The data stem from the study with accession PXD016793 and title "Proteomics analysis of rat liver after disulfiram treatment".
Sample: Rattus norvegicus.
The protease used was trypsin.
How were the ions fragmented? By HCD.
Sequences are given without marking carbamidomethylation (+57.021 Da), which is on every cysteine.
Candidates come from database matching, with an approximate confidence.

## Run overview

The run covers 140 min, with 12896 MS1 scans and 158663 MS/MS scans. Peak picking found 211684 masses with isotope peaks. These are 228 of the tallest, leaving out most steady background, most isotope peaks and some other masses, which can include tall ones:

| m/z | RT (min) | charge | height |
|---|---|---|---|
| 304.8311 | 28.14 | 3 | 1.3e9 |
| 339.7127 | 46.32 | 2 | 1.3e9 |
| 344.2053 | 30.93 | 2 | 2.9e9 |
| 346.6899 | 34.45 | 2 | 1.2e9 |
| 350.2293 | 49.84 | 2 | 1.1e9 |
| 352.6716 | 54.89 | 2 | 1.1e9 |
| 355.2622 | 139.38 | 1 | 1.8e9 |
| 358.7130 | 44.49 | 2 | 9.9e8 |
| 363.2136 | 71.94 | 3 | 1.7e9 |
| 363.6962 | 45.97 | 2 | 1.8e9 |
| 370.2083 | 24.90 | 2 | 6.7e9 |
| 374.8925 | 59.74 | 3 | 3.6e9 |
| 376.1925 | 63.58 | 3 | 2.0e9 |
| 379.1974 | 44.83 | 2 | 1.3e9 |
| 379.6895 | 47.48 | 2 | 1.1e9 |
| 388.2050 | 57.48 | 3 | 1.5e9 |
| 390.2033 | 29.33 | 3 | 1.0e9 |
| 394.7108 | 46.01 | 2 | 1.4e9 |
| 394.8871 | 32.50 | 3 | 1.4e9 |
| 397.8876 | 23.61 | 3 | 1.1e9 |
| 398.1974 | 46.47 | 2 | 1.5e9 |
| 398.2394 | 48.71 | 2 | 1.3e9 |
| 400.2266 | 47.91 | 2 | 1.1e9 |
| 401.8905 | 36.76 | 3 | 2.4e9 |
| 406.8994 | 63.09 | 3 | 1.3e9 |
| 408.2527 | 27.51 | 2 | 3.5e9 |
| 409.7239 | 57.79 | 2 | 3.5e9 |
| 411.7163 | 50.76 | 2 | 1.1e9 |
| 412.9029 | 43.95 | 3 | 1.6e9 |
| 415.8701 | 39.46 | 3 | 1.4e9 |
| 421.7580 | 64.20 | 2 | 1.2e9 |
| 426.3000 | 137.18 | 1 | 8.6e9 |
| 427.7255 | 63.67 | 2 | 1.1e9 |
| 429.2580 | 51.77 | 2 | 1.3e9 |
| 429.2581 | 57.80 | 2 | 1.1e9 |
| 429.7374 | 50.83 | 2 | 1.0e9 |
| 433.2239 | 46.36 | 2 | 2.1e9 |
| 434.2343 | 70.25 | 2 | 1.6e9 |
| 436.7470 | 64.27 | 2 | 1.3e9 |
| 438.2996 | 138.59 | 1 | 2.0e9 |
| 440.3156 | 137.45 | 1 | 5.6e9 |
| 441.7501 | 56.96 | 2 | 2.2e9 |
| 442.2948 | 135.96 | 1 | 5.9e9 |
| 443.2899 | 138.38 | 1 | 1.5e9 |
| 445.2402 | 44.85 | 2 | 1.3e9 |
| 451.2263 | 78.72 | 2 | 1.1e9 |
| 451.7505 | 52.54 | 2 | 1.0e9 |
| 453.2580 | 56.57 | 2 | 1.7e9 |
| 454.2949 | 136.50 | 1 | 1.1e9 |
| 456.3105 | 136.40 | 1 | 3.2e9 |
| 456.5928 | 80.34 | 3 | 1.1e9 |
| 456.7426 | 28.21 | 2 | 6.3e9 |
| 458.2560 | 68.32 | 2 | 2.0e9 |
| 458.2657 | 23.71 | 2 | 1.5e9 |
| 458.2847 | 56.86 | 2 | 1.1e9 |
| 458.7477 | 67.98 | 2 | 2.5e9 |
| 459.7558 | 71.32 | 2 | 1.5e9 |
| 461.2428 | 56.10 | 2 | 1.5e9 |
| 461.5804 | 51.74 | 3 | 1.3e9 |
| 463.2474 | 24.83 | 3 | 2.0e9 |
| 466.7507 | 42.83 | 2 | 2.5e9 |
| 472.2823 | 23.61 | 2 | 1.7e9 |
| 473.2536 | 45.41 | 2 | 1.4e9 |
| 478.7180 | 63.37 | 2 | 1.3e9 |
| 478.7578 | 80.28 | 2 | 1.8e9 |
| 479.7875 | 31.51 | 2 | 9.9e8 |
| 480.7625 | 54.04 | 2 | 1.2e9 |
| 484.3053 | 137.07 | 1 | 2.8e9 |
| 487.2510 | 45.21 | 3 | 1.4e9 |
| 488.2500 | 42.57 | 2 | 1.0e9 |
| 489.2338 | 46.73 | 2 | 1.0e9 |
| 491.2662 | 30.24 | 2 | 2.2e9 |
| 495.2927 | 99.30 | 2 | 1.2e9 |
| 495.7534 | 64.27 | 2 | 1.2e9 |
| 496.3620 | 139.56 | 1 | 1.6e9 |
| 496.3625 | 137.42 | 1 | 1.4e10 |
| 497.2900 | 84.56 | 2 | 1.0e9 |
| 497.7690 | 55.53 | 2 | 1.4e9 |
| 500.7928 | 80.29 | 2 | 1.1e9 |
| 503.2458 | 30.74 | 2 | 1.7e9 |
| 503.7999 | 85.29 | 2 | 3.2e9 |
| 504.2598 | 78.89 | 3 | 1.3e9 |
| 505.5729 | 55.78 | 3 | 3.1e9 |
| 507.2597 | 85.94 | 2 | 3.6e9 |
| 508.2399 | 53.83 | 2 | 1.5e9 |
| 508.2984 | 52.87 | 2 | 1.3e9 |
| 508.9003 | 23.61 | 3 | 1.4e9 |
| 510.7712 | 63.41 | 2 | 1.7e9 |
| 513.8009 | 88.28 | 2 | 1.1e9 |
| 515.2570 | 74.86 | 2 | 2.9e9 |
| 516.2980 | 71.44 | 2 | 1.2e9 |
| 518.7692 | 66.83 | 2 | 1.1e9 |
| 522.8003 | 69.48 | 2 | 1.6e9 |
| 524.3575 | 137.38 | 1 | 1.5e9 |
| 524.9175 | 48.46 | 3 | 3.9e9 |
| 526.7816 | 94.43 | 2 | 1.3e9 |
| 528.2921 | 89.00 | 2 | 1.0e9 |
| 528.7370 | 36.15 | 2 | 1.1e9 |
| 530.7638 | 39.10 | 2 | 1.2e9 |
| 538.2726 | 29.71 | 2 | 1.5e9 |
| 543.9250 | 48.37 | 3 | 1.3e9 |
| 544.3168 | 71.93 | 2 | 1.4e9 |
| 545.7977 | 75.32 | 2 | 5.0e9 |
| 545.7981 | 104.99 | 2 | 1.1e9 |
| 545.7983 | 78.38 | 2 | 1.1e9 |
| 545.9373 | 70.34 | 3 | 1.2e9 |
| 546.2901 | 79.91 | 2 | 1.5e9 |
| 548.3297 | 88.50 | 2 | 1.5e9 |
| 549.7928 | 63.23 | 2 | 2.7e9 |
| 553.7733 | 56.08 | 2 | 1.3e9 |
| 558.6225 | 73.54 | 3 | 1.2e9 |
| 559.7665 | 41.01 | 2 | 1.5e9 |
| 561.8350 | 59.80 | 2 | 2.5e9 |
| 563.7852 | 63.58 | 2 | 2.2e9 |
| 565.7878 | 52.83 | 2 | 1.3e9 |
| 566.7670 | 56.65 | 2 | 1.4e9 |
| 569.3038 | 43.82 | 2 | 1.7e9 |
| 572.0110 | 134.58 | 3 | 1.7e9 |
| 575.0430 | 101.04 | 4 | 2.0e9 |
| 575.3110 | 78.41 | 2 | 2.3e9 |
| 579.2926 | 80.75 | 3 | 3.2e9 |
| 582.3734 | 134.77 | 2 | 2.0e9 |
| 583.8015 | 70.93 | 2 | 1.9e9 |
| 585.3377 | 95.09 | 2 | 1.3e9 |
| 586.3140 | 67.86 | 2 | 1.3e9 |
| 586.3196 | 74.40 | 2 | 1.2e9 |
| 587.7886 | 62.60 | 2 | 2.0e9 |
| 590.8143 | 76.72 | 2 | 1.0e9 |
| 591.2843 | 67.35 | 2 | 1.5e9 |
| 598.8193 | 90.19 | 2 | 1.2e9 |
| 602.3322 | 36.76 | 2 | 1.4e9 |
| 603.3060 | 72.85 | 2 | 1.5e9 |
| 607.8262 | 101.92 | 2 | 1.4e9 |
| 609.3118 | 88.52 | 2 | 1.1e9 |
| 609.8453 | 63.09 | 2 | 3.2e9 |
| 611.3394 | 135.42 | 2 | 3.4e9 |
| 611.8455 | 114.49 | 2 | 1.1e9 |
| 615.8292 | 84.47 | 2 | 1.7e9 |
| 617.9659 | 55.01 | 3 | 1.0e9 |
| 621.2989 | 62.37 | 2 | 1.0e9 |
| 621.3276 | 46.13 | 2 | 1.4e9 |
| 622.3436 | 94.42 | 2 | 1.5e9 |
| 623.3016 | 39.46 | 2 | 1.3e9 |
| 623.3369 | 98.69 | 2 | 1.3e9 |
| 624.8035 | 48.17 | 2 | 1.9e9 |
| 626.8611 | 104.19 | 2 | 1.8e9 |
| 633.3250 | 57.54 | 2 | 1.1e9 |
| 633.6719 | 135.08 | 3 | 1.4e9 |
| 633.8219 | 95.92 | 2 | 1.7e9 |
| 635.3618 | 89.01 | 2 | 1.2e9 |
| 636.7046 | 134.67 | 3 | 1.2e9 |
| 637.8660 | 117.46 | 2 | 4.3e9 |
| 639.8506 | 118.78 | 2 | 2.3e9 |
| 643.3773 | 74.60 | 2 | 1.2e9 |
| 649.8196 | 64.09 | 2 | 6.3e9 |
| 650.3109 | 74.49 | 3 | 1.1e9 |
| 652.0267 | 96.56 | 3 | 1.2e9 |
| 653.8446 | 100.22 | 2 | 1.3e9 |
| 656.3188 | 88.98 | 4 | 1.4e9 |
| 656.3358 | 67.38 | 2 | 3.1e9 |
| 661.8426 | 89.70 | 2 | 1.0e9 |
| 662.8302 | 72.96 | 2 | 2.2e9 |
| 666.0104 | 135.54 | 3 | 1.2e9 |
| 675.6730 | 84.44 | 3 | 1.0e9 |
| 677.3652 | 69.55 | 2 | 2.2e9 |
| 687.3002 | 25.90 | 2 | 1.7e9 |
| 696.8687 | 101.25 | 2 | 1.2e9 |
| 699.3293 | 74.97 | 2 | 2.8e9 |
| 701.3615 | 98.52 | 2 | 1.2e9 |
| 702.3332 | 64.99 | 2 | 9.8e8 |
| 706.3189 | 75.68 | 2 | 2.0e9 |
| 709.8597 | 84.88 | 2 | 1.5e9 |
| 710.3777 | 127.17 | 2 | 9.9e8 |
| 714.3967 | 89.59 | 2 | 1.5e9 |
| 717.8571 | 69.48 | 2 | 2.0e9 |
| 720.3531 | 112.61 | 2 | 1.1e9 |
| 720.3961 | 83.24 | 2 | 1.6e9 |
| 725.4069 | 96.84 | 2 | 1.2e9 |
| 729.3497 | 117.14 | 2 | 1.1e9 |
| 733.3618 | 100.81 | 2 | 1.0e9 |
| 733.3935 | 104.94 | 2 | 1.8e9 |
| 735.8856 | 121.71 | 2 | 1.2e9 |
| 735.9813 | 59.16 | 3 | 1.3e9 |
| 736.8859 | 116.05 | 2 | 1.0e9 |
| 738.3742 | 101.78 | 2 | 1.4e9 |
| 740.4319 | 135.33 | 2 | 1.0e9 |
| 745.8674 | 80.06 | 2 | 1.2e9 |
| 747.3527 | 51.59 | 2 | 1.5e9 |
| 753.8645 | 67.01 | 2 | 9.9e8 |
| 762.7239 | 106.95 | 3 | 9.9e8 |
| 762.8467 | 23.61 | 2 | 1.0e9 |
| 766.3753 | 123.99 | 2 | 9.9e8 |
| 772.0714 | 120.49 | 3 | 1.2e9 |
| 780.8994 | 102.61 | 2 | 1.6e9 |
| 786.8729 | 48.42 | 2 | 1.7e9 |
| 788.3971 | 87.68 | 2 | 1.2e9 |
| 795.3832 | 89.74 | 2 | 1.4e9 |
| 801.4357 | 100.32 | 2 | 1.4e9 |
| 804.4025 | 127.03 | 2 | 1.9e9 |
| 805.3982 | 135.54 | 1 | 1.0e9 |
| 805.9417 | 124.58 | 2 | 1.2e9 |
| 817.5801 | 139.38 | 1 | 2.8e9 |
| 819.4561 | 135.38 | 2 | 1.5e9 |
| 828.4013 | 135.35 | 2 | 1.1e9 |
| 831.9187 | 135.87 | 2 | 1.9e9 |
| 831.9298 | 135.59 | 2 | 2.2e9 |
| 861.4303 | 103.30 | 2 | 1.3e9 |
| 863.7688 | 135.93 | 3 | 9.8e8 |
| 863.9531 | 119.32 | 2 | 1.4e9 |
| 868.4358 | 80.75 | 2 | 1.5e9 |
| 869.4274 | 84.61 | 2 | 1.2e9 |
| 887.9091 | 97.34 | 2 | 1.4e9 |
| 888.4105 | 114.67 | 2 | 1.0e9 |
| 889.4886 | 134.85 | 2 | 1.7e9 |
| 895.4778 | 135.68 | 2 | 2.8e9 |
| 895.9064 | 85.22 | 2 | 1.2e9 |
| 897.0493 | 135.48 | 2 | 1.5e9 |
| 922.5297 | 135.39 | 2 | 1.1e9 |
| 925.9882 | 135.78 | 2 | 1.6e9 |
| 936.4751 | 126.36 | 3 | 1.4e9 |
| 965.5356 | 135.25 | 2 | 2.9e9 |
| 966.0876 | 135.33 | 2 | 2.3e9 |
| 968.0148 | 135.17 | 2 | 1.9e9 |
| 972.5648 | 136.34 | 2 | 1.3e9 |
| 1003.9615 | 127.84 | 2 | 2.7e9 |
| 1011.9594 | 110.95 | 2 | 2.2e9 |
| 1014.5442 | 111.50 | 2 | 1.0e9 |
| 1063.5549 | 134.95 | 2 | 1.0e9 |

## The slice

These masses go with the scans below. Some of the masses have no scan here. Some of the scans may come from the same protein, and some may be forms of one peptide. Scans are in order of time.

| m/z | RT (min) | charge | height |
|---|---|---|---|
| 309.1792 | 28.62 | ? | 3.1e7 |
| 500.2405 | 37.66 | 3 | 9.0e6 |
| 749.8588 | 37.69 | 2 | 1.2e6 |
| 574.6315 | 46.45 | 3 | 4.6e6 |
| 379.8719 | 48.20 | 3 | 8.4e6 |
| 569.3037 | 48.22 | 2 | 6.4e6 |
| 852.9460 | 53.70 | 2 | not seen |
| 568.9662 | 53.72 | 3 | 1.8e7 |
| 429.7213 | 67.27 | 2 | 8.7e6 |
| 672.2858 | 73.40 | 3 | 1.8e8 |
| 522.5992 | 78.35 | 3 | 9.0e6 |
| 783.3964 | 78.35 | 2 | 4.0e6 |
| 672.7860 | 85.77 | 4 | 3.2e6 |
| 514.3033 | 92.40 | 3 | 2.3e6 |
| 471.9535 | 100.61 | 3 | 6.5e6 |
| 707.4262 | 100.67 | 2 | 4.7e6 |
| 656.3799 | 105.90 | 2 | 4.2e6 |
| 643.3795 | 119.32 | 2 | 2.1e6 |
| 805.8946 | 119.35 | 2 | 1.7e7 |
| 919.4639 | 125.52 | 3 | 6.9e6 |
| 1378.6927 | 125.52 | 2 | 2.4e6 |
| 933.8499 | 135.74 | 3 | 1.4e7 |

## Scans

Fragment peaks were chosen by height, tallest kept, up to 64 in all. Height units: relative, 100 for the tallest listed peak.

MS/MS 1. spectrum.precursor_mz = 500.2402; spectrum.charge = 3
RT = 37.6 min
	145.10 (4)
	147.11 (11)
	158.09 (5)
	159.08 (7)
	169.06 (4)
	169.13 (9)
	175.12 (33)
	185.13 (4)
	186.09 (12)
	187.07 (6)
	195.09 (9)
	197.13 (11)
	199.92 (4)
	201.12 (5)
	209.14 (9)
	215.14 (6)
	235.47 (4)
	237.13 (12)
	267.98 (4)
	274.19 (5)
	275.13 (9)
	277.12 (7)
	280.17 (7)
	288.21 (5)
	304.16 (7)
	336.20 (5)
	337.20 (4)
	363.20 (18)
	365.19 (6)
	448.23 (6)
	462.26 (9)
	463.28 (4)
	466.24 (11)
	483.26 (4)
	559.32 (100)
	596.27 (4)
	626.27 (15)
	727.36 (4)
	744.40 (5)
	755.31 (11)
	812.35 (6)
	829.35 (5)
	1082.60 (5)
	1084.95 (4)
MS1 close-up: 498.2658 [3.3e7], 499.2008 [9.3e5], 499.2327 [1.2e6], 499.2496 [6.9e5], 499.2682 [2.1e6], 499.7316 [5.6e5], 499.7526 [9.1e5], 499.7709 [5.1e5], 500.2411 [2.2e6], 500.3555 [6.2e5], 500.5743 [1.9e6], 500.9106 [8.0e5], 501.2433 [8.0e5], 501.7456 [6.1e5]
Peptide call: GHGLTCEGQPVTSR, probability 0.99
Source protein: FGGY carbohydrate kinase domain-containing protein (Fggy, F1LSP9)
Peak labels: 158.09 = y1-NH3; 159.08 = internal EG-CO; 169.06 = internal EG-H2O; 169.13 = internal PV-CO; 175.12 = y1; 186.09 = internal GQ; 187.07 = internal EG; 195.09 = b2; 197.13 = internal PV; 201.12 = internal VT; 215.14 = internal LT; 280.17 = y5²⁺; 337.20 = a4; 363.20 = y3; 365.19 = b4; 448.23 = b5-H2O; 462.26 = y4; 466.24 = b5; 559.32 = y5; 626.27 = b6; 727.36 = y7-NH3; 744.40 = y7; 755.31 = b7; 812.35 = b8

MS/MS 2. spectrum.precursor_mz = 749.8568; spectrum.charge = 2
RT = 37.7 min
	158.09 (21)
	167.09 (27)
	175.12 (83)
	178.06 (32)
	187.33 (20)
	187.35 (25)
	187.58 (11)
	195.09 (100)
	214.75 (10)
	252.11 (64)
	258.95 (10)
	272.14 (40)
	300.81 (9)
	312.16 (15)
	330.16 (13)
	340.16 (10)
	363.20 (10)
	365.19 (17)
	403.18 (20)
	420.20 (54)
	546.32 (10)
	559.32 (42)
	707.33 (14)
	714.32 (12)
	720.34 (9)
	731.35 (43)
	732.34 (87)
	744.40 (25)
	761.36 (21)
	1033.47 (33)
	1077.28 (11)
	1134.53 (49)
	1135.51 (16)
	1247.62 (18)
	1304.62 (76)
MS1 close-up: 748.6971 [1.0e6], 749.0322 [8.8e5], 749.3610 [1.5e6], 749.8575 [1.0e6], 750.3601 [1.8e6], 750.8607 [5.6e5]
The same neutral mass as scan 1, at another charge and at about the same time. Recurring here: that scan's b2, b4, y1, y3, y5 and y7.
Peptide call: GHGLTCEGQPVTSR, probability 0.99
Source protein: FGGY carbohydrate kinase domain-containing protein (Fggy, F1LSP9)
Peak labels: 158.09 = y1-NH3; 167.09 = a2; 175.12 = y1; 195.09 = b2; 252.11 = b3; 363.20 = y3; 365.19 = b4; 559.32 = y5; 744.40 = y7; 1033.47 = y9; 1134.53 = y10; 1304.62 = y12

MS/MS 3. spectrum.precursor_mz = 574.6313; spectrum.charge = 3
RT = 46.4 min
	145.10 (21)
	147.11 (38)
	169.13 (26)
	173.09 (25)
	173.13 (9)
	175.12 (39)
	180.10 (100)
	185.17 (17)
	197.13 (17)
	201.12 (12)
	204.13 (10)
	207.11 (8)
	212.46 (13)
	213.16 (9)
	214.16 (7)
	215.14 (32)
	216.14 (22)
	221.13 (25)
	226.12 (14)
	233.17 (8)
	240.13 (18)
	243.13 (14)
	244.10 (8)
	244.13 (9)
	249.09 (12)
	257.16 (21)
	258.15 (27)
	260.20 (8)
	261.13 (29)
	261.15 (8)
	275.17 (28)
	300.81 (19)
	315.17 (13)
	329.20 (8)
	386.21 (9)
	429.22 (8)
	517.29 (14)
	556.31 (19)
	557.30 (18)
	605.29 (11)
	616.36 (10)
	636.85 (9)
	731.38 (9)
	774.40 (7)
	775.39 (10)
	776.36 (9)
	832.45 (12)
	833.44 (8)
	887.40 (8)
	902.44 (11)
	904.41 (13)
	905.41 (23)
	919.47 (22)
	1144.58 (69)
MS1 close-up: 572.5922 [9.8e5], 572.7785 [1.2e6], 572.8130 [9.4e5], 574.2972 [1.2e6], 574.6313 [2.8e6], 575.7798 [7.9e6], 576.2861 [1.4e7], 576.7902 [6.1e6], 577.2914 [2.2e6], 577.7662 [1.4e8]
Peptide call: LM[Oxidation]TSKPQSSEVLEQK with an M+1 precursor, probability 0.99
Source protein: NADH:ubiquinone oxidoreductase subunit V3 (Ndufv3, G3V644)
Peak labels: 147.11 = y1; 197.13 = b2-CH4SO; 257.16 = y2-H2O; 258.15 = y2-NH3; 261.13 = b2; 275.17 = y2; 386.21 = y3-H2O; 517.29 = y4; 616.36 = y5; 636.85 = y11²⁺; 832.45 = y7; 902.44 = y8-NH3; 919.47 = y8; 1144.58 = y10

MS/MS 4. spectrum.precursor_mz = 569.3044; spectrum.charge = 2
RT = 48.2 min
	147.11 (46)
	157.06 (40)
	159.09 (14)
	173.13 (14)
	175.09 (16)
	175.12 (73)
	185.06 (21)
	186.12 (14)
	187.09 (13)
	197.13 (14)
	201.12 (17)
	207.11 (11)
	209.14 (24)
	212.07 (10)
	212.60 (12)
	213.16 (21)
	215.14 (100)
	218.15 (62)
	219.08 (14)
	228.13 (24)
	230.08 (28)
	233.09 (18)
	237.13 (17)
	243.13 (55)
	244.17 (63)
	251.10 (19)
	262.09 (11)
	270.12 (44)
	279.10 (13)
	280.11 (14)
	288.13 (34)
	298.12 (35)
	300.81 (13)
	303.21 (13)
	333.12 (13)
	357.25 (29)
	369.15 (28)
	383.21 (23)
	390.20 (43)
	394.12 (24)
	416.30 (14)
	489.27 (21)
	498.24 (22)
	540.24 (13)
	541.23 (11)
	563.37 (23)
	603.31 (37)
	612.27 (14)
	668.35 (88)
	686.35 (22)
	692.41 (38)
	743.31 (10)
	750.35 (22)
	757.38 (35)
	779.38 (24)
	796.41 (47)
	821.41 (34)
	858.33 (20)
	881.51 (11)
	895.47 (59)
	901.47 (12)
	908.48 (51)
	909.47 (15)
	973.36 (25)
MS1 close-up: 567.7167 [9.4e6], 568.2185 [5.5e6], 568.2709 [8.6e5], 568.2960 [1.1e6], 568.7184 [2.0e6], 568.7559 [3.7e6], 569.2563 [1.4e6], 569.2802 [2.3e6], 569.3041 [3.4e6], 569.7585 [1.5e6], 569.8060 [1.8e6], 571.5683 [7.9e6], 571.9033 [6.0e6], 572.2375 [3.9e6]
Peptide call: EIVQGIDAHR, probability 0.99
Source protein: FGGY carbohydrate kinase domain-containing protein (Fggy, F1LSP9)
Peak labels: 175.12 = y1; 215.14 = a2; 243.13 = b2; 383.21 = y3; 498.24 = y4; 668.35 = y6; 779.38 = y7-NH3; 796.41 = y7; 895.47 = y8
Probably co-isolated: DNSEEFLKR (2+, m/z 569.28): 230.08 = b2; 303.21 = y2; 416.30 = y3; 563.37 = y4; 692.41 = y5; 908.48 = y7

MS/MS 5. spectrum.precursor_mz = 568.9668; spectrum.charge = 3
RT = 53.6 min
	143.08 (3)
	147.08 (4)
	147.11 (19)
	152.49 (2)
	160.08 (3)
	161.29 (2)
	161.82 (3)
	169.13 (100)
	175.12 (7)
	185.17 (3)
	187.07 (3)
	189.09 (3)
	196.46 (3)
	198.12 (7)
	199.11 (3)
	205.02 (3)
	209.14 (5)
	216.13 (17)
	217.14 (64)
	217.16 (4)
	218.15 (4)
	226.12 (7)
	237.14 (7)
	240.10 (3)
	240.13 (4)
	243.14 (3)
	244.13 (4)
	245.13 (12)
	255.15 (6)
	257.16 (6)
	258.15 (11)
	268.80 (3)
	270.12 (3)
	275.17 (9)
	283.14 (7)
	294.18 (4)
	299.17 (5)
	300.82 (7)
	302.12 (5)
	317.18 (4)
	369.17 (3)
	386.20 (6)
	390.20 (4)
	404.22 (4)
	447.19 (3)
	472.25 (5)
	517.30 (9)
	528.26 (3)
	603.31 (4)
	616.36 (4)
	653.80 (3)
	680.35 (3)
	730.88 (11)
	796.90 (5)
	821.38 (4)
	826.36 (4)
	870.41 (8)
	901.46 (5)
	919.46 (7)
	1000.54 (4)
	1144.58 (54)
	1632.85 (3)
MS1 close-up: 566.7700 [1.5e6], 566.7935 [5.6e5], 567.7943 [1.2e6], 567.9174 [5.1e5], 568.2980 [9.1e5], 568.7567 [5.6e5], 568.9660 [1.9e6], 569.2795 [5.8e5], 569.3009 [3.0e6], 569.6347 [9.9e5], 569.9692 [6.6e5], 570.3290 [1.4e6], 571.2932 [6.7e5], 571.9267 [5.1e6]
Peptide call: LMTSKPQSSEVLEQK, probability 0.99
Source protein: NADH:ubiquinone oxidoreductase subunit V3 (Ndufv3, G3V644)
Peak labels: 147.11 = y1; 189.09 = internal TS; 198.12 = internal PQ-CO; 216.13 = internal SK; 217.14 = a2; 226.12 = internal PQ; 243.14 = internal LE; 245.13 = b2; 257.16 = y2-H2O; 258.15 = y2-NH3; 275.17 = y2; 299.17 = internal TSK-H2O; 317.18 = internal TSK; 386.20 = y3-H2O; 404.22 = y3; 517.30 = y4; 616.36 = y5; 680.35 = y12²⁺; 730.88 = y13²⁺; 901.46 = y8-H2O; 919.46 = y8; 1144.58 = y10

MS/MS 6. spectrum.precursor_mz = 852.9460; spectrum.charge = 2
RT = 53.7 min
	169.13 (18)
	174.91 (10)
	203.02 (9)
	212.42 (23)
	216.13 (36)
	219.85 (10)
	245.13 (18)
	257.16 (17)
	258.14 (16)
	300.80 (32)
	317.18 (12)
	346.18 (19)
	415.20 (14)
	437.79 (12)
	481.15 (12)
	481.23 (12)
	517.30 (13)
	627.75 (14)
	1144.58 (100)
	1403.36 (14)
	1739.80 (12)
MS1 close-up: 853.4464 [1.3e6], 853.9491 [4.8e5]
The same neutral mass as scan 5, in a different charge state and at about the same time. Shared peaks include scan 5's b2, y4 and y10.
Peptide call: LMTSKPQSSEVLEQK, probability 0.90
Source protein: NADH:ubiquinone oxidoreductase subunit V3 (Ndufv3, G3V644)
Peak labels: 216.13 = internal SK; 245.13 = b2; 257.16 = y2-H2O; 258.14 = y2-NH3; 346.18 = b3; 415.20 = b4-H2O; 517.30 = y4; 1144.58 = y10

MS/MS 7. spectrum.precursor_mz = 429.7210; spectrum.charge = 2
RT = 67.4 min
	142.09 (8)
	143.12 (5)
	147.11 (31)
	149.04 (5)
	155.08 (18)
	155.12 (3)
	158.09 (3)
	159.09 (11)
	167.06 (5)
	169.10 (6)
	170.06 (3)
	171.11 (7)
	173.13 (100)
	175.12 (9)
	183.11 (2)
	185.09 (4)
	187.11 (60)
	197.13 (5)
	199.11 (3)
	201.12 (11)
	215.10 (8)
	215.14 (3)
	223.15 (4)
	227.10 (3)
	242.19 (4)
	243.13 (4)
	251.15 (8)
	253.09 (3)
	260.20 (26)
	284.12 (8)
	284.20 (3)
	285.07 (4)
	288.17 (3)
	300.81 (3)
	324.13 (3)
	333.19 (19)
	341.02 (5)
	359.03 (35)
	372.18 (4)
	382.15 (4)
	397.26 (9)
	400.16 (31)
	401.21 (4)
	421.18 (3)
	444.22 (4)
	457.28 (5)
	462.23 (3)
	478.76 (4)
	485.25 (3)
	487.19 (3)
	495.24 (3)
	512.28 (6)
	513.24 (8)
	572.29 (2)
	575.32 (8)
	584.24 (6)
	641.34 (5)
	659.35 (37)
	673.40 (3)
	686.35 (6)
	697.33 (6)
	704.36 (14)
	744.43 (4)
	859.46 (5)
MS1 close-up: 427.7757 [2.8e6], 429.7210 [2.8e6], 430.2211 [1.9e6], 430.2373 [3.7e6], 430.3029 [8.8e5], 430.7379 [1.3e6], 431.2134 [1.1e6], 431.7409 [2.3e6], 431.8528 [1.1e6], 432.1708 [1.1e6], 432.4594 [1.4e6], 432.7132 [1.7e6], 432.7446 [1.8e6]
Peptide call: GPELEWK, probability 0.99
Source protein: NADH:ubiquinone oxidoreductase subunit V3 (Ndufv3, G3V644)
Peak labels: 147.11 = y1; 155.08 = b2; 159.09 = Imm-W; 284.12 = b3; 333.19 = y2; 401.21 = y6²⁺; 444.22 = y3-H2O; 462.23 = y3; 575.32 = y4; 686.35 = y5-H2O; 704.36 = y5

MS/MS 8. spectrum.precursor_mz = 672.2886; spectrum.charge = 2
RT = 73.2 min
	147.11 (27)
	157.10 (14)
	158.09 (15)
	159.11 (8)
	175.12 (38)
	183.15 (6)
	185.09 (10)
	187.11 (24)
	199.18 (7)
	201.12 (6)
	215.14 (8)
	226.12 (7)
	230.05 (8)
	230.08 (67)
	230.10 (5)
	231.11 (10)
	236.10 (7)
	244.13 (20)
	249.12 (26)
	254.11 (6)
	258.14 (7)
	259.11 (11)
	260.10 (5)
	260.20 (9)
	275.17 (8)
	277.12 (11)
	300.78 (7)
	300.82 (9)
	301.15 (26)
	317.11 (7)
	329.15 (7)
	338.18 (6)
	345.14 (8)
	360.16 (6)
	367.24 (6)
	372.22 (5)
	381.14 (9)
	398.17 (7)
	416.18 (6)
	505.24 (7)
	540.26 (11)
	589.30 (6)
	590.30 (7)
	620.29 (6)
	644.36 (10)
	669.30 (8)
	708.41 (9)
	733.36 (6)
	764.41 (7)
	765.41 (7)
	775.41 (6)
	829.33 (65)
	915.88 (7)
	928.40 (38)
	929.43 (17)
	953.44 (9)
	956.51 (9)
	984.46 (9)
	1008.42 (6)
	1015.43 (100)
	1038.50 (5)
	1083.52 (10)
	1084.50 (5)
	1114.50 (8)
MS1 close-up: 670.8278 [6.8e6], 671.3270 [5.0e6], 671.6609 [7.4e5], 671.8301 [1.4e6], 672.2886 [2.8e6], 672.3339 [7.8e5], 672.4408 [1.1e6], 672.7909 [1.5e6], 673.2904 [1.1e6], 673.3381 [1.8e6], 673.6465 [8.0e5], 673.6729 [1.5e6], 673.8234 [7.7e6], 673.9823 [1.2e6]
Peptide call: not identified

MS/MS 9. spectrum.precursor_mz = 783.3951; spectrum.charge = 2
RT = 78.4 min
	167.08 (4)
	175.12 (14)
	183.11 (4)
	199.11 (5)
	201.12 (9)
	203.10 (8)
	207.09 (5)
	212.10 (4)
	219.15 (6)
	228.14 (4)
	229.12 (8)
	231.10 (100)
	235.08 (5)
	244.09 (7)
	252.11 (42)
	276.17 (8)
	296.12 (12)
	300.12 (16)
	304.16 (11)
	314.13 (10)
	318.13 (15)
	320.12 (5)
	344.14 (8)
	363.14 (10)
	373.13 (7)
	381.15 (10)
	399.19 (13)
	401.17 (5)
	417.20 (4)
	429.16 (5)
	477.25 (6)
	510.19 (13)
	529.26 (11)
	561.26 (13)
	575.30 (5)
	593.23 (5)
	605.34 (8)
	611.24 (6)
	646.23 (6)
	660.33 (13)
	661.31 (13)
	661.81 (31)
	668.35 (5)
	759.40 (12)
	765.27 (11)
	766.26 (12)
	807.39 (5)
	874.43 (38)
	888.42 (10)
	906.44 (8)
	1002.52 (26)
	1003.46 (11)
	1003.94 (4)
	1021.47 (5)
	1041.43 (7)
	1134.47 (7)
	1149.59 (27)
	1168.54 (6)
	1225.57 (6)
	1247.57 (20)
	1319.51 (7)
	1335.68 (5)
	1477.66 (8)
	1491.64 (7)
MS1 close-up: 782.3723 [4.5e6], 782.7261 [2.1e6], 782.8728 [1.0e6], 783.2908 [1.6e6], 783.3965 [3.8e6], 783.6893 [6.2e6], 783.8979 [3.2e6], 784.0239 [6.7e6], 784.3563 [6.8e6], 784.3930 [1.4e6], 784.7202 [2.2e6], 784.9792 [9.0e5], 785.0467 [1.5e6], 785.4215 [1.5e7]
Peptide call: TESVFKDVVGAEER, probability 0.99
Source protein: NADH:ubiquinone oxidoreductase subunit V3 (Ndufv3, G3V644)
Peak labels: 175.12 = y1; 203.10 = a2; 228.14 = internal VGA; 231.10 = b2; 276.17 = internal FK; 300.12 = b3-H2O; 304.16 = y2; 318.13 = b3; 399.19 = b4-H2O; 417.20 = b4; 561.26 = y5; 575.30 = y10²⁺; 660.33 = y6; 668.35 = y12²⁺; 759.40 = y7; 807.39 = b7; 874.43 = y8; 1002.52 = y9; 1149.59 = y10; 1335.68 = y12

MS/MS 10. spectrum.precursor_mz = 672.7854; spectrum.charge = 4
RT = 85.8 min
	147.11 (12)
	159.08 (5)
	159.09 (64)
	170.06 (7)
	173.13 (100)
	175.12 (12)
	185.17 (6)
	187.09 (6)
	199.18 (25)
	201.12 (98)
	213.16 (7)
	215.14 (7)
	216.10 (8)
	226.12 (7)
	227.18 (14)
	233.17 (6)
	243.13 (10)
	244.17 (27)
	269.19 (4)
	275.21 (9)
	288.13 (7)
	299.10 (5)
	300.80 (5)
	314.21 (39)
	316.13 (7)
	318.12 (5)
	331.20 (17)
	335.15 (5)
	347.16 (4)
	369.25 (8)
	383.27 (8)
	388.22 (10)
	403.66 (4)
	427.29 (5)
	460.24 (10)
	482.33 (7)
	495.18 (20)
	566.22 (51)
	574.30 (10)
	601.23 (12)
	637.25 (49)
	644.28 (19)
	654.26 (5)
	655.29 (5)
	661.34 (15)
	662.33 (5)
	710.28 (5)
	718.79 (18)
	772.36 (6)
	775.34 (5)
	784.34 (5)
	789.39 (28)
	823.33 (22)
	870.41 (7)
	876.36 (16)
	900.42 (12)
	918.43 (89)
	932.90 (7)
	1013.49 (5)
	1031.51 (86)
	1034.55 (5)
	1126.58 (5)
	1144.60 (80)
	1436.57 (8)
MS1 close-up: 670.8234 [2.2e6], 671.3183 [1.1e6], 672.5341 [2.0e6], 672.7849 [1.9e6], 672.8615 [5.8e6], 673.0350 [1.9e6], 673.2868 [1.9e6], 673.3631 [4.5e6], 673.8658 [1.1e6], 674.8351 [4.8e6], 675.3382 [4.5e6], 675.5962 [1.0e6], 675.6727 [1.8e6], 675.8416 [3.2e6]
Peptide call: WEPQFNHHEQSSEDIWAACCR with an M+1 precursor, probability 0.90
Source protein: FGGY carbohydrate kinase domain-containing protein (Fggy, F1LSP9)
Peak labels: 159.09 = Imm-W; 175.12 = y1; 288.13 = a2; 316.13 = b2; 318.12 = y2-NH3; 335.15 = y2; 403.66 = y6-NH3²⁺; 495.18 = y3; 566.22 = y4; 637.25 = y5; 784.34 = b6-H2O; 823.33 = y6; 876.36 = b14²⁺; 932.90 = b15²⁺

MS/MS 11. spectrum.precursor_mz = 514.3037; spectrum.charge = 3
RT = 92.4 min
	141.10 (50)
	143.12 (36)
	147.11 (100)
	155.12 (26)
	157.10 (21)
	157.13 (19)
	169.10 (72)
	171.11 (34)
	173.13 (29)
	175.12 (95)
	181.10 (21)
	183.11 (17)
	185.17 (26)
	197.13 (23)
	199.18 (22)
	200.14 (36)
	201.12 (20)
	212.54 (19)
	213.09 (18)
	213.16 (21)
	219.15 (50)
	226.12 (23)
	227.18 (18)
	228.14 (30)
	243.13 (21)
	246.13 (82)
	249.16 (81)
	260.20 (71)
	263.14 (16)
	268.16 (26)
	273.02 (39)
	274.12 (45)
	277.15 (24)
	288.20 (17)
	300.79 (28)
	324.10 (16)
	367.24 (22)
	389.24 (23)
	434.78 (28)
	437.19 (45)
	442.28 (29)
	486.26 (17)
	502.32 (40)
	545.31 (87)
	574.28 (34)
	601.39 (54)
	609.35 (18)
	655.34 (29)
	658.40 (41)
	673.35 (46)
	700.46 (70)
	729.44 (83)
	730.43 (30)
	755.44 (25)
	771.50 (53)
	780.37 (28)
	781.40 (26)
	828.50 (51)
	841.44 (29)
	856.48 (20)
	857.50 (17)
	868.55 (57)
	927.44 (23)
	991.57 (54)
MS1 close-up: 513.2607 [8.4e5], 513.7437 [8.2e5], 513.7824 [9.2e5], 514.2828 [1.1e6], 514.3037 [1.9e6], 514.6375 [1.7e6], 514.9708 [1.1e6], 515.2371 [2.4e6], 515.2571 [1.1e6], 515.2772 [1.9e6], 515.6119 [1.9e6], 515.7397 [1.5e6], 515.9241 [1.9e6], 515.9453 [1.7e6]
Peptide call: TKAEGSVPAVVIEIK, probability 0.99
Source protein: Proton-coupled zinc antiporter SLC30A1 (Slc30a1, Q62720)
Peak labels: 147.11 = y1; 260.20 = y2; 268.16 = internal VPA; 367.24 = internal VPAV; 389.24 = y3; 434.78 = y8²⁺; 502.32 = y4; 574.28 = b6; 601.39 = y5; 655.34 = b7-H2O; 673.35 = b7; 700.46 = y6; 771.50 = y7; 841.44 = b9; 868.55 = y8

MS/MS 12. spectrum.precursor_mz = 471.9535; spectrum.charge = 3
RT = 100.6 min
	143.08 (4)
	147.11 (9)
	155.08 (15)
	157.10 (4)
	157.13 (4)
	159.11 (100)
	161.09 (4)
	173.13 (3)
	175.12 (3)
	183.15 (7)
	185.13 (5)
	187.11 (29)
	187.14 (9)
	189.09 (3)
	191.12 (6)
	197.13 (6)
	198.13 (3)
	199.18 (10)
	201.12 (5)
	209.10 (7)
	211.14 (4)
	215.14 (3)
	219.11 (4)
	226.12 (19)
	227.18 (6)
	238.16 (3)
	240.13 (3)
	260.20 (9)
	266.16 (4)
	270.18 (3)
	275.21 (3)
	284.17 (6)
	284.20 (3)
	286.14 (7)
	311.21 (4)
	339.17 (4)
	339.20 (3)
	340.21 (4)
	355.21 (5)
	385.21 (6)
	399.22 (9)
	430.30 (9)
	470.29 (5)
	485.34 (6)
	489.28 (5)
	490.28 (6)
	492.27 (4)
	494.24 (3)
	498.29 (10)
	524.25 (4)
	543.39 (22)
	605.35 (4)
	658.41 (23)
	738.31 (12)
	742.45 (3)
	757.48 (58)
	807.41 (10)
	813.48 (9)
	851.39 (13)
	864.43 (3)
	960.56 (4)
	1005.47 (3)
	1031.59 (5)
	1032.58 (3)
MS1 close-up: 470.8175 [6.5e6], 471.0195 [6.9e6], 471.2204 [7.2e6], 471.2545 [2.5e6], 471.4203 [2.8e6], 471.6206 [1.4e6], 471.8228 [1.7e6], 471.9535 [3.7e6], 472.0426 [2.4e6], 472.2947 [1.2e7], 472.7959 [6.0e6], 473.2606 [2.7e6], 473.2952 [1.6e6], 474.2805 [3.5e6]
Peptide call: GVLLAFAEQPIKK, probability 0.90
Source protein: FGGY carbohydrate kinase domain-containing protein (Fggy, F1LSP9)
Peak labels: 147.11 = y1; 157.10 = b2; 270.18 = b3; 275.21 = y2; 485.34 = y4; 742.45 = y6; 813.48 = y7; 960.56 = y8; 1031.59 = y9

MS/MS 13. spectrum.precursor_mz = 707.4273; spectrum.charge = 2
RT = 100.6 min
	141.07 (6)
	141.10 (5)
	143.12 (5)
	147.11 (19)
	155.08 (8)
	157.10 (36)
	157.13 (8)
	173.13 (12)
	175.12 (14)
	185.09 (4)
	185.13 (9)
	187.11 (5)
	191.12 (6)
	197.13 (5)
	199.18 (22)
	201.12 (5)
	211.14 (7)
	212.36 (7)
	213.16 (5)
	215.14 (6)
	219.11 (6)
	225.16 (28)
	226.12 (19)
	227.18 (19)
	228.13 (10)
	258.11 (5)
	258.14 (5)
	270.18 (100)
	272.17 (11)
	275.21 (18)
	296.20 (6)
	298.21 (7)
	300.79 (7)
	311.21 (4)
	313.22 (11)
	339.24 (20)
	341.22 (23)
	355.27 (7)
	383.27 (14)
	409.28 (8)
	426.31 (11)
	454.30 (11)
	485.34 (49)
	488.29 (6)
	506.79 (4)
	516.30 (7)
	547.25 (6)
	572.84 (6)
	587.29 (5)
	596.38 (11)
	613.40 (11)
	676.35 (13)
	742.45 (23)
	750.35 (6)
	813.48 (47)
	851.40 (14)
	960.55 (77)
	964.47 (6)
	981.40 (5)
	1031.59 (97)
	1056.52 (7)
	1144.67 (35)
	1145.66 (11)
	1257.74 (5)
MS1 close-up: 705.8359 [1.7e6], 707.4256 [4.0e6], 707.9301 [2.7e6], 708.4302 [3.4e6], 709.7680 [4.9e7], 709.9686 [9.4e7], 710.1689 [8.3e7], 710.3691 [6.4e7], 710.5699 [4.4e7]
Same neutral mass as scan 12, in a different charge state and at about the same time. Recurring here: that scan's b3, y1, y2, y4, y6, y7, y8 and y9.
Peptide call: GVLLAFAEQPIKK, probability 0.99
Source protein: FGGY carbohydrate kinase domain-containing protein (Fggy, F1LSP9)
Peak labels: 147.11 = y1; 157.10 = b2; 157.13 = internal LA-CO; 185.13 = internal LA; 191.12 = internal AF-CO; 199.18 = internal LL-CO; 211.14 = internal PI; 213.16 = internal VL; 219.11 = internal AF; 226.12 = internal QP; 227.18 = internal LL; 270.18 = b3; 275.21 = y2; 298.21 = internal LLA; 339.24 = internal PIK; 383.27 = b4; 426.31 = a5; 454.30 = b5; 485.34 = y4; 516.30 = y9²⁺; 572.84 = y10²⁺; 596.38 = y5-NH3; 613.40 = y5; 742.45 = y6; 813.48 = y7; 960.55 = y8; 1031.59 = y9; 1144.67 = y10; 1257.74 = y11

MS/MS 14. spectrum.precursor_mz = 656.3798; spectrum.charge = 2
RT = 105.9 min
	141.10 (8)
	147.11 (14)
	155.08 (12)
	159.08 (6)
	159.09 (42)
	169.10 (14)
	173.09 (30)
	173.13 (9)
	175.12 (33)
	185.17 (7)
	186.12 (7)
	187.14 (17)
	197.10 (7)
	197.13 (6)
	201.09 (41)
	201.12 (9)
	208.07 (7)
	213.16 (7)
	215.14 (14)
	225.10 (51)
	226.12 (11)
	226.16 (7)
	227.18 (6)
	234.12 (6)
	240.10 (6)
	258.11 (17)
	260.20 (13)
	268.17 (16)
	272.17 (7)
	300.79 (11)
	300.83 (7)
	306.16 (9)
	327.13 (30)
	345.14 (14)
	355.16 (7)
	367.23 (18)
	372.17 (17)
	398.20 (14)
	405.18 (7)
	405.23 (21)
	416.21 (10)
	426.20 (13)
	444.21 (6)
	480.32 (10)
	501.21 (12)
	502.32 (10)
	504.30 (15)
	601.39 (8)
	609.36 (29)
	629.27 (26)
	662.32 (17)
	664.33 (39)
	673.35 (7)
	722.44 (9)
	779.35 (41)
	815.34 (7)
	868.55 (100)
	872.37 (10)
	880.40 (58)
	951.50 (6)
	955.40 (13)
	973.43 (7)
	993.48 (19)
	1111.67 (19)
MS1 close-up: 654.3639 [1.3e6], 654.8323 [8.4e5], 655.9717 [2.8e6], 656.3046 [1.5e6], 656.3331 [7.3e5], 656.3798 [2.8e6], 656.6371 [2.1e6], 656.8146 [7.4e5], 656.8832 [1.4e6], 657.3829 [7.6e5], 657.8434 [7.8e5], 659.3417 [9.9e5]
Against scan 11, this peptide measures about 229.14 Da lighter. The peaks in common include scan 11's y1, y2, y4, y5 and y8. Shifted by that mass: that scan's b6 to 345.14 (b4 here), b7 to 444.21 (b5 here).
Peptide call: AEGSVPAVVIEIK, probability 0.99
Source protein: Proton-coupled zinc antiporter SLC30A1 (Slc30a1, Q62720)
Peak labels: 147.11 = y1; 173.09 = a2; 201.09 = b2; 240.10 = b3-H2O; 258.11 = b3; 260.20 = y2; 268.17 = internal VPA; 327.13 = b4-H2O; 345.14 = b4; 367.23 = internal VPAV; 416.21 = a5; 426.20 = b5-H2O; 444.21 = b5; 480.32 = internal PAVVI; 502.32 = y4; 601.39 = y5; 609.36 = internal PAVVIE; 868.55 = y8; 1111.67 = y11
Probably co-isolated: SHFEQWGTLTDCVVMR (3+, m/z 655.97): 175.12 = y1; 225.10 = b2; 306.16 = y2; 372.17 = b3; 405.23 = y3; 501.21 = b4; 504.30 = y4; 629.27 = b5; 664.33 = y5; 779.35 = y6; 815.34 = b6; 872.37 = b7; 880.40 = y7; 993.48 = y8

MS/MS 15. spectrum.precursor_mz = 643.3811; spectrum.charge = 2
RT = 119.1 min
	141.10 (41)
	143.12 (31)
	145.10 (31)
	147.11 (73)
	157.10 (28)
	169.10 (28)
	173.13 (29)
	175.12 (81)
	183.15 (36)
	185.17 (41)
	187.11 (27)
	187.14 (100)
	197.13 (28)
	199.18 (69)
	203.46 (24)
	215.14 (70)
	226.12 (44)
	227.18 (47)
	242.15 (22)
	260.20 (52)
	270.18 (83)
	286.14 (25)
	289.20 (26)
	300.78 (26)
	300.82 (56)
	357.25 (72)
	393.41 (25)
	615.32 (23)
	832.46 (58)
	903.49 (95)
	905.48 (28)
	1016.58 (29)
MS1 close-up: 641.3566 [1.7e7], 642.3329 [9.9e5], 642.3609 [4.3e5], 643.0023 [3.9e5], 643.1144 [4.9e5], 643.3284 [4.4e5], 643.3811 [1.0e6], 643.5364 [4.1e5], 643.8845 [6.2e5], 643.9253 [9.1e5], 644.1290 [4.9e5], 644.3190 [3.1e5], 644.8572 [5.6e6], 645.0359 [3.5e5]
Relative to scan 12, this peptide measures about 128.09 Da lighter. Shared peaks include scan 12's b2, b3 and y1. Shifted by that mass: that scan's y4 to 357.25 (y3 here), y8 to 832.46 (y7 here), y9 to 903.49 (y8 here).
Peptide call: GVLLAFAEQPIK, probability 0.99
Source protein: FGGY carbohydrate kinase domain-containing protein (Fggy, F1LSP9)
Peak labels: 147.11 = y1; 157.10 = b2; 260.20 = y2; 270.18 = b3; 357.25 = y3; 832.46 = y7; 903.49 = y8; 1016.58 = y9

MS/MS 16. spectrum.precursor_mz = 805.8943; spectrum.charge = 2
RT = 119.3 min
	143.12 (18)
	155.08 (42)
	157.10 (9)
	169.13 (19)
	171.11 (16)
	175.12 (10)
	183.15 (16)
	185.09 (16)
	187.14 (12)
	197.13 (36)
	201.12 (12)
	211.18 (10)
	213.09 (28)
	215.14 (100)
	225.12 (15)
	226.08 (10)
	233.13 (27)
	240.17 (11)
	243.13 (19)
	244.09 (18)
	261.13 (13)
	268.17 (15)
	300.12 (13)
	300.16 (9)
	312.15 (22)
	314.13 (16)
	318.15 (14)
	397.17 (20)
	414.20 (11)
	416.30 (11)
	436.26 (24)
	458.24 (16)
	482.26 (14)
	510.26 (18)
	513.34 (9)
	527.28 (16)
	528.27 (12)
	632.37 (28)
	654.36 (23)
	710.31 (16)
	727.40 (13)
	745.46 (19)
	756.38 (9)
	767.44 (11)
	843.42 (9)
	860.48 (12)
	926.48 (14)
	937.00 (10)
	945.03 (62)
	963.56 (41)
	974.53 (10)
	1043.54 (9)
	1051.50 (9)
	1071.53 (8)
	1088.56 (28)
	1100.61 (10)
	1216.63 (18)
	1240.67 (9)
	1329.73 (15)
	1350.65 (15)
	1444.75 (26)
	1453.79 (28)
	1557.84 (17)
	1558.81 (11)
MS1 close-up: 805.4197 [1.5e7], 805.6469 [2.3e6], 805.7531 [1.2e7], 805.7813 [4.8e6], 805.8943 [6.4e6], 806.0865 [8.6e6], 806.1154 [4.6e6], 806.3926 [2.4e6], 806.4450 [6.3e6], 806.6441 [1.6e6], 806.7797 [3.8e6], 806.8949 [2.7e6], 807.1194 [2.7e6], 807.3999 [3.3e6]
Peptide call: M[Oxidation]IGLEDLIGDNYNK, probability 0.90
Source protein: FGGY carbohydrate kinase domain-containing protein (Fggy, F1LSP9)
Peak labels: 197.13 = b2-CH4SO; 233.13 = a2; 261.13 = b2; 318.15 = b3; 710.31 = y6; 1051.50 = y9; 1350.65 = b12

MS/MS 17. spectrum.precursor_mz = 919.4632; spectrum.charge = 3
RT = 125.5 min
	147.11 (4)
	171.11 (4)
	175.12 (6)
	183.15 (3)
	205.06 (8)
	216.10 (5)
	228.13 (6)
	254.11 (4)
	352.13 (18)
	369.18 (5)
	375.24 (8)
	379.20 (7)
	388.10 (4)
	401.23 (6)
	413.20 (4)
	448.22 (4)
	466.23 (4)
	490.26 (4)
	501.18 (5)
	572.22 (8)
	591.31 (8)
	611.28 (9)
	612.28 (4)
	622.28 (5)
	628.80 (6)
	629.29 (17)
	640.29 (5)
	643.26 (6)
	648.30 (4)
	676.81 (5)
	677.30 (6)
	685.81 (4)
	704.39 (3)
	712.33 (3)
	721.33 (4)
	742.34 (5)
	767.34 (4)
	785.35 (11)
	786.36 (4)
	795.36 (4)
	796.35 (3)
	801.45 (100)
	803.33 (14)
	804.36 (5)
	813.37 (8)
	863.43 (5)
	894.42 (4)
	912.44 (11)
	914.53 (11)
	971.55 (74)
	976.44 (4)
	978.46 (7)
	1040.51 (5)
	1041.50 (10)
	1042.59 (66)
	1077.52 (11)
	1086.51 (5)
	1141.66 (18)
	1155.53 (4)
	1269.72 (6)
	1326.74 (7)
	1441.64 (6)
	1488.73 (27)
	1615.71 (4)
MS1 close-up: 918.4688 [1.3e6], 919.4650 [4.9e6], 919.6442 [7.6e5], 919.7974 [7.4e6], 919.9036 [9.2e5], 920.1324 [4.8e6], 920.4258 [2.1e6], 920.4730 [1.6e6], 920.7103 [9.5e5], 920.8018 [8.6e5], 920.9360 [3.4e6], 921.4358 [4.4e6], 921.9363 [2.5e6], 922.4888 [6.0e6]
Peptide call: SSPPPSSYPSVENTGGAVAGLPLTDLSR, probability 0.99
Source protein: NADH:ubiquinone oxidoreductase subunit V3 (Ndufv3, G3V644)
Peak labels: 171.11 = internal AV; 175.12 = y1; 216.10 = internal NT; 228.13 = internal GAV; 254.11 = b3-H2O; 369.18 = b4; 375.24 = y3; 379.20 = internal SPPP; 401.23 = y7²⁺; 413.20 = internal PSVE; 448.22 = b5-H2O; 466.23 = b5; 490.26 = y4; 591.31 = y5; 622.28 = b7-H2O; 629.29 = internal PPPSSY; 640.29 = b7; 704.39 = y6; 785.35 = b8-H2O; 801.45 = y7; 914.53 = y8; 971.55 = y9; 1042.59 = y10; 1086.51 = b11; 1141.66 = y11; 1269.72 = y13; 1326.74 = y14; 1615.71 = b17

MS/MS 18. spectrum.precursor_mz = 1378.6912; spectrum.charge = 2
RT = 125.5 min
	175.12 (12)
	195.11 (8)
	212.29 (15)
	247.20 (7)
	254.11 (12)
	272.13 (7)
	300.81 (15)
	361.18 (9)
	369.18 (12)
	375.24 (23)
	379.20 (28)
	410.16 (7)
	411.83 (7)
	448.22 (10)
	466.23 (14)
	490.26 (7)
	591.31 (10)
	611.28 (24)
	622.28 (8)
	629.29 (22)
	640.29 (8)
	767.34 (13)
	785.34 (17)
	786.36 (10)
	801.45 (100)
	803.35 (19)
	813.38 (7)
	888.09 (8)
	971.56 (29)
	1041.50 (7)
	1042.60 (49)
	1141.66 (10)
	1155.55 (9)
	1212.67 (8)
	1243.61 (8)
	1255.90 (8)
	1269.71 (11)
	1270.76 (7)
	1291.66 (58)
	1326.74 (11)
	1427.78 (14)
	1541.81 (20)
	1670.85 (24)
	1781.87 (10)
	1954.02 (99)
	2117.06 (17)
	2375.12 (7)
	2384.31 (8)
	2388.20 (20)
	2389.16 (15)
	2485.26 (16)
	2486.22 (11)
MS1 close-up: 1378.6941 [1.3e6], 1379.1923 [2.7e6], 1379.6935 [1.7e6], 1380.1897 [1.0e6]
The same neutral mass as scan 17, at another charge and at about the same time. Shared peaks include scan 17's y4, y5, y7, y9, y10, y11, y13 and y14.
Peptide call: SSPPPSSYPSVENTGGAVAGLPLTDLSR, probability 0.99
Source protein: NADH:ubiquinone oxidoreductase subunit V3 (Ndufv3, G3V644)
Peak labels: 175.12 = y1; 195.11 = internal PP; 254.11 = b3-H2O; 272.13 = b3; 369.18 = b4; 375.24 = y3; 379.20 = internal SPPP; 448.22 = b5-H2O; 466.23 = b5; 490.26 = y4; 591.31 = y5; 622.28 = b7-H2O; 629.29 = internal PPPSSY; 640.29 = b7; 785.34 = b8-H2O; 801.45 = y7; 803.35 = b8; 971.56 = y9; 1042.60 = y10; 1141.66 = y11; 1269.71 = y13; 1291.66 = y26²⁺; 1326.74 = y14; 1427.78 = y15; 1541.81 = y16; 1670.85 = y17; 1954.02 = y20; 2117.06 = y21; 2388.20 = y24; 2485.26 = y25

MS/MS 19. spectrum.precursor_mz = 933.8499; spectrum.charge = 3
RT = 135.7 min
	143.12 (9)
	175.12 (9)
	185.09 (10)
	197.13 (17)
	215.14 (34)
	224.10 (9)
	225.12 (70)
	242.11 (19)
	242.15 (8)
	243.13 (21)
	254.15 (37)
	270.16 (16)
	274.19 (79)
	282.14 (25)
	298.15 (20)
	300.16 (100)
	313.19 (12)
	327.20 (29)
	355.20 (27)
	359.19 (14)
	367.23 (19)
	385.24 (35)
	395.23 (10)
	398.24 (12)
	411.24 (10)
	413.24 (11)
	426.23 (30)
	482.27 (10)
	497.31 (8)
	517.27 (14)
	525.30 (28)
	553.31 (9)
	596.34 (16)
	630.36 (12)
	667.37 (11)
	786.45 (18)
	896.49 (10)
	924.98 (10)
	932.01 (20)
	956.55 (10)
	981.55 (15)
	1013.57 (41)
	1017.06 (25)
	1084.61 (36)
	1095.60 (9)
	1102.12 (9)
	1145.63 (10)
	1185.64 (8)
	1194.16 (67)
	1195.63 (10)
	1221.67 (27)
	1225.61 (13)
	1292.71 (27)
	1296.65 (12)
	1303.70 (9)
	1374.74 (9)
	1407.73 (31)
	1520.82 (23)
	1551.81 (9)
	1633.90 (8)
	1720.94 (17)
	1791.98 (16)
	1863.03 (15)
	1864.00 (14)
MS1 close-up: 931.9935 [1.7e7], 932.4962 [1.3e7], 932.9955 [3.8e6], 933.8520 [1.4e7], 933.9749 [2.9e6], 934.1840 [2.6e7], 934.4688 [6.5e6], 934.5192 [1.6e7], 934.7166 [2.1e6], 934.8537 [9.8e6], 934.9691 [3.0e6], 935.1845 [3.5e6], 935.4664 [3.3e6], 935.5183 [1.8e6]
Peptide call: ELGLPSGIAVAASLIDAHAGGLGVIGADVR, probability 0.99
Source protein: FGGY carbohydrate kinase domain-containing protein (Fggy, F1LSP9)
Peak labels: 175.12 = y1; 185.09 = internal PS; 215.14 = a2; 224.10 = internal PSG-H2O; 225.12 = b2-H2O; 242.11 = internal PSG; 243.13 = b2; 274.19 = y2; 282.14 = b3-H2O; 300.16 = b3; 313.19 = internal AVAA; 327.20 = internal GLGV; 355.20 = internal GLPS; 385.24 = a4; 395.23 = b4-H2O; 413.24 = b4; 426.23 = internal PSGIA; 517.27 = y5; 525.30 = internal PSGIAV; 630.36 = y6; 786.45 = y8; 896.49 = y19²⁺; 932.01 = y20²⁺; 956.55 = y10; 981.55 = y21²⁺; 1013.57 = y11; 1017.06 = y22²⁺; 1084.61 = y12; 1102.12 = y24²⁺; 1145.63 = y25²⁺; 1185.64 = y26-NH3²⁺; 1194.16 = y26²⁺; 1221.67 = y13; 1292.71 = y14; 1407.73 = y15; 1520.82 = y16; 1633.90 = y17; 1720.94 = y18; 1791.98 = y19; 1863.03 = y20

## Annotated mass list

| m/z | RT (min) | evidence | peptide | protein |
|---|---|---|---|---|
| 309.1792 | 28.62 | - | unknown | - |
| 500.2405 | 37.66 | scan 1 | GHGLTCEGQPVTSR | Fggy |
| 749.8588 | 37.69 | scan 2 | GHGLTCEGQPVTSR | Fggy |
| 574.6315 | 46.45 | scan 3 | LM[Oxidation]TSKPQSSEVLEQK with an M+1 precursor | Ndufv3 |
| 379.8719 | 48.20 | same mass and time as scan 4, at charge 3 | EIVQGIDAHR | Fggy |
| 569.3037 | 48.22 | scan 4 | EIVQGIDAHR | Fggy |
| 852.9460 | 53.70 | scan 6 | LMTSKPQSSEVLEQK | Ndufv3 |
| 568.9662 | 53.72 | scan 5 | LMTSKPQSSEVLEQK | Ndufv3 |
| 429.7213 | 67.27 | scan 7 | GPELEWK | Ndufv3 |
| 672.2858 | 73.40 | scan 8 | unknown | - |
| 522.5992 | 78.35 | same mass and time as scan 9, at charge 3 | TESVFKDVVGAEER | Ndufv3 |
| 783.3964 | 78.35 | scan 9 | TESVFKDVVGAEER | Ndufv3 |
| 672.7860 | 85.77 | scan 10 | WEPQFNHHEQSSEDIWAACCR with an M+1 precursor | Fggy |
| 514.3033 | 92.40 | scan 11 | TKAEGSVPAVVIEIK | Slc30a1 |
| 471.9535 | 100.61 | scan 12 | GVLLAFAEQPIKK | Fggy |
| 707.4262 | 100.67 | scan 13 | GVLLAFAEQPIKK | Fggy |
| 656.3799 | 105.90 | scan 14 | AEGSVPAVVIEIK | Slc30a1 |
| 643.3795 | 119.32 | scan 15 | GVLLAFAEQPIK | Fggy |
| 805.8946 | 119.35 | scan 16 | M[Oxidation]IGLEDLIGDNYNK | Fggy |
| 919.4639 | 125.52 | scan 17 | SSPPPSSYPSVENTGGAVAGLPLTDLSR | Ndufv3 |
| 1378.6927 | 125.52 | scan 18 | SSPPPSSYPSVENTGGAVAGLPLTDLSR | Ndufv3 |
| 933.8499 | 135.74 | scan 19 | ELGLPSGIAVAASLIDAHAGGLGVIGADVR | Fggy |

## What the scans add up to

- Scans 1, 2, 4, 10, 12, 13, 15, 16 and 19: 7 peptides of FGGY carbohydrate kinase domain-containing protein (Fggy, F1LSP9). These scans cover residues 62-95, 99-108, 240-253 and 276-319 of its 582 residues.
- Scans 3, 5, 6, 7, 9, 17 and 18: 4 peptides of NADH:ubiquinone oxidoreductase subunit V3 (Ndufv3, G3V644). These scans cover residues 52-65, 80-107, 237-251 and 319-325 of its 458 residues.
- Scans 11 and 14: 2 peptides of Proton-coupled zinc antiporter SLC30A1 (Slc30a1, Q62720). These scans cover residues 482-496 of its 507 residues.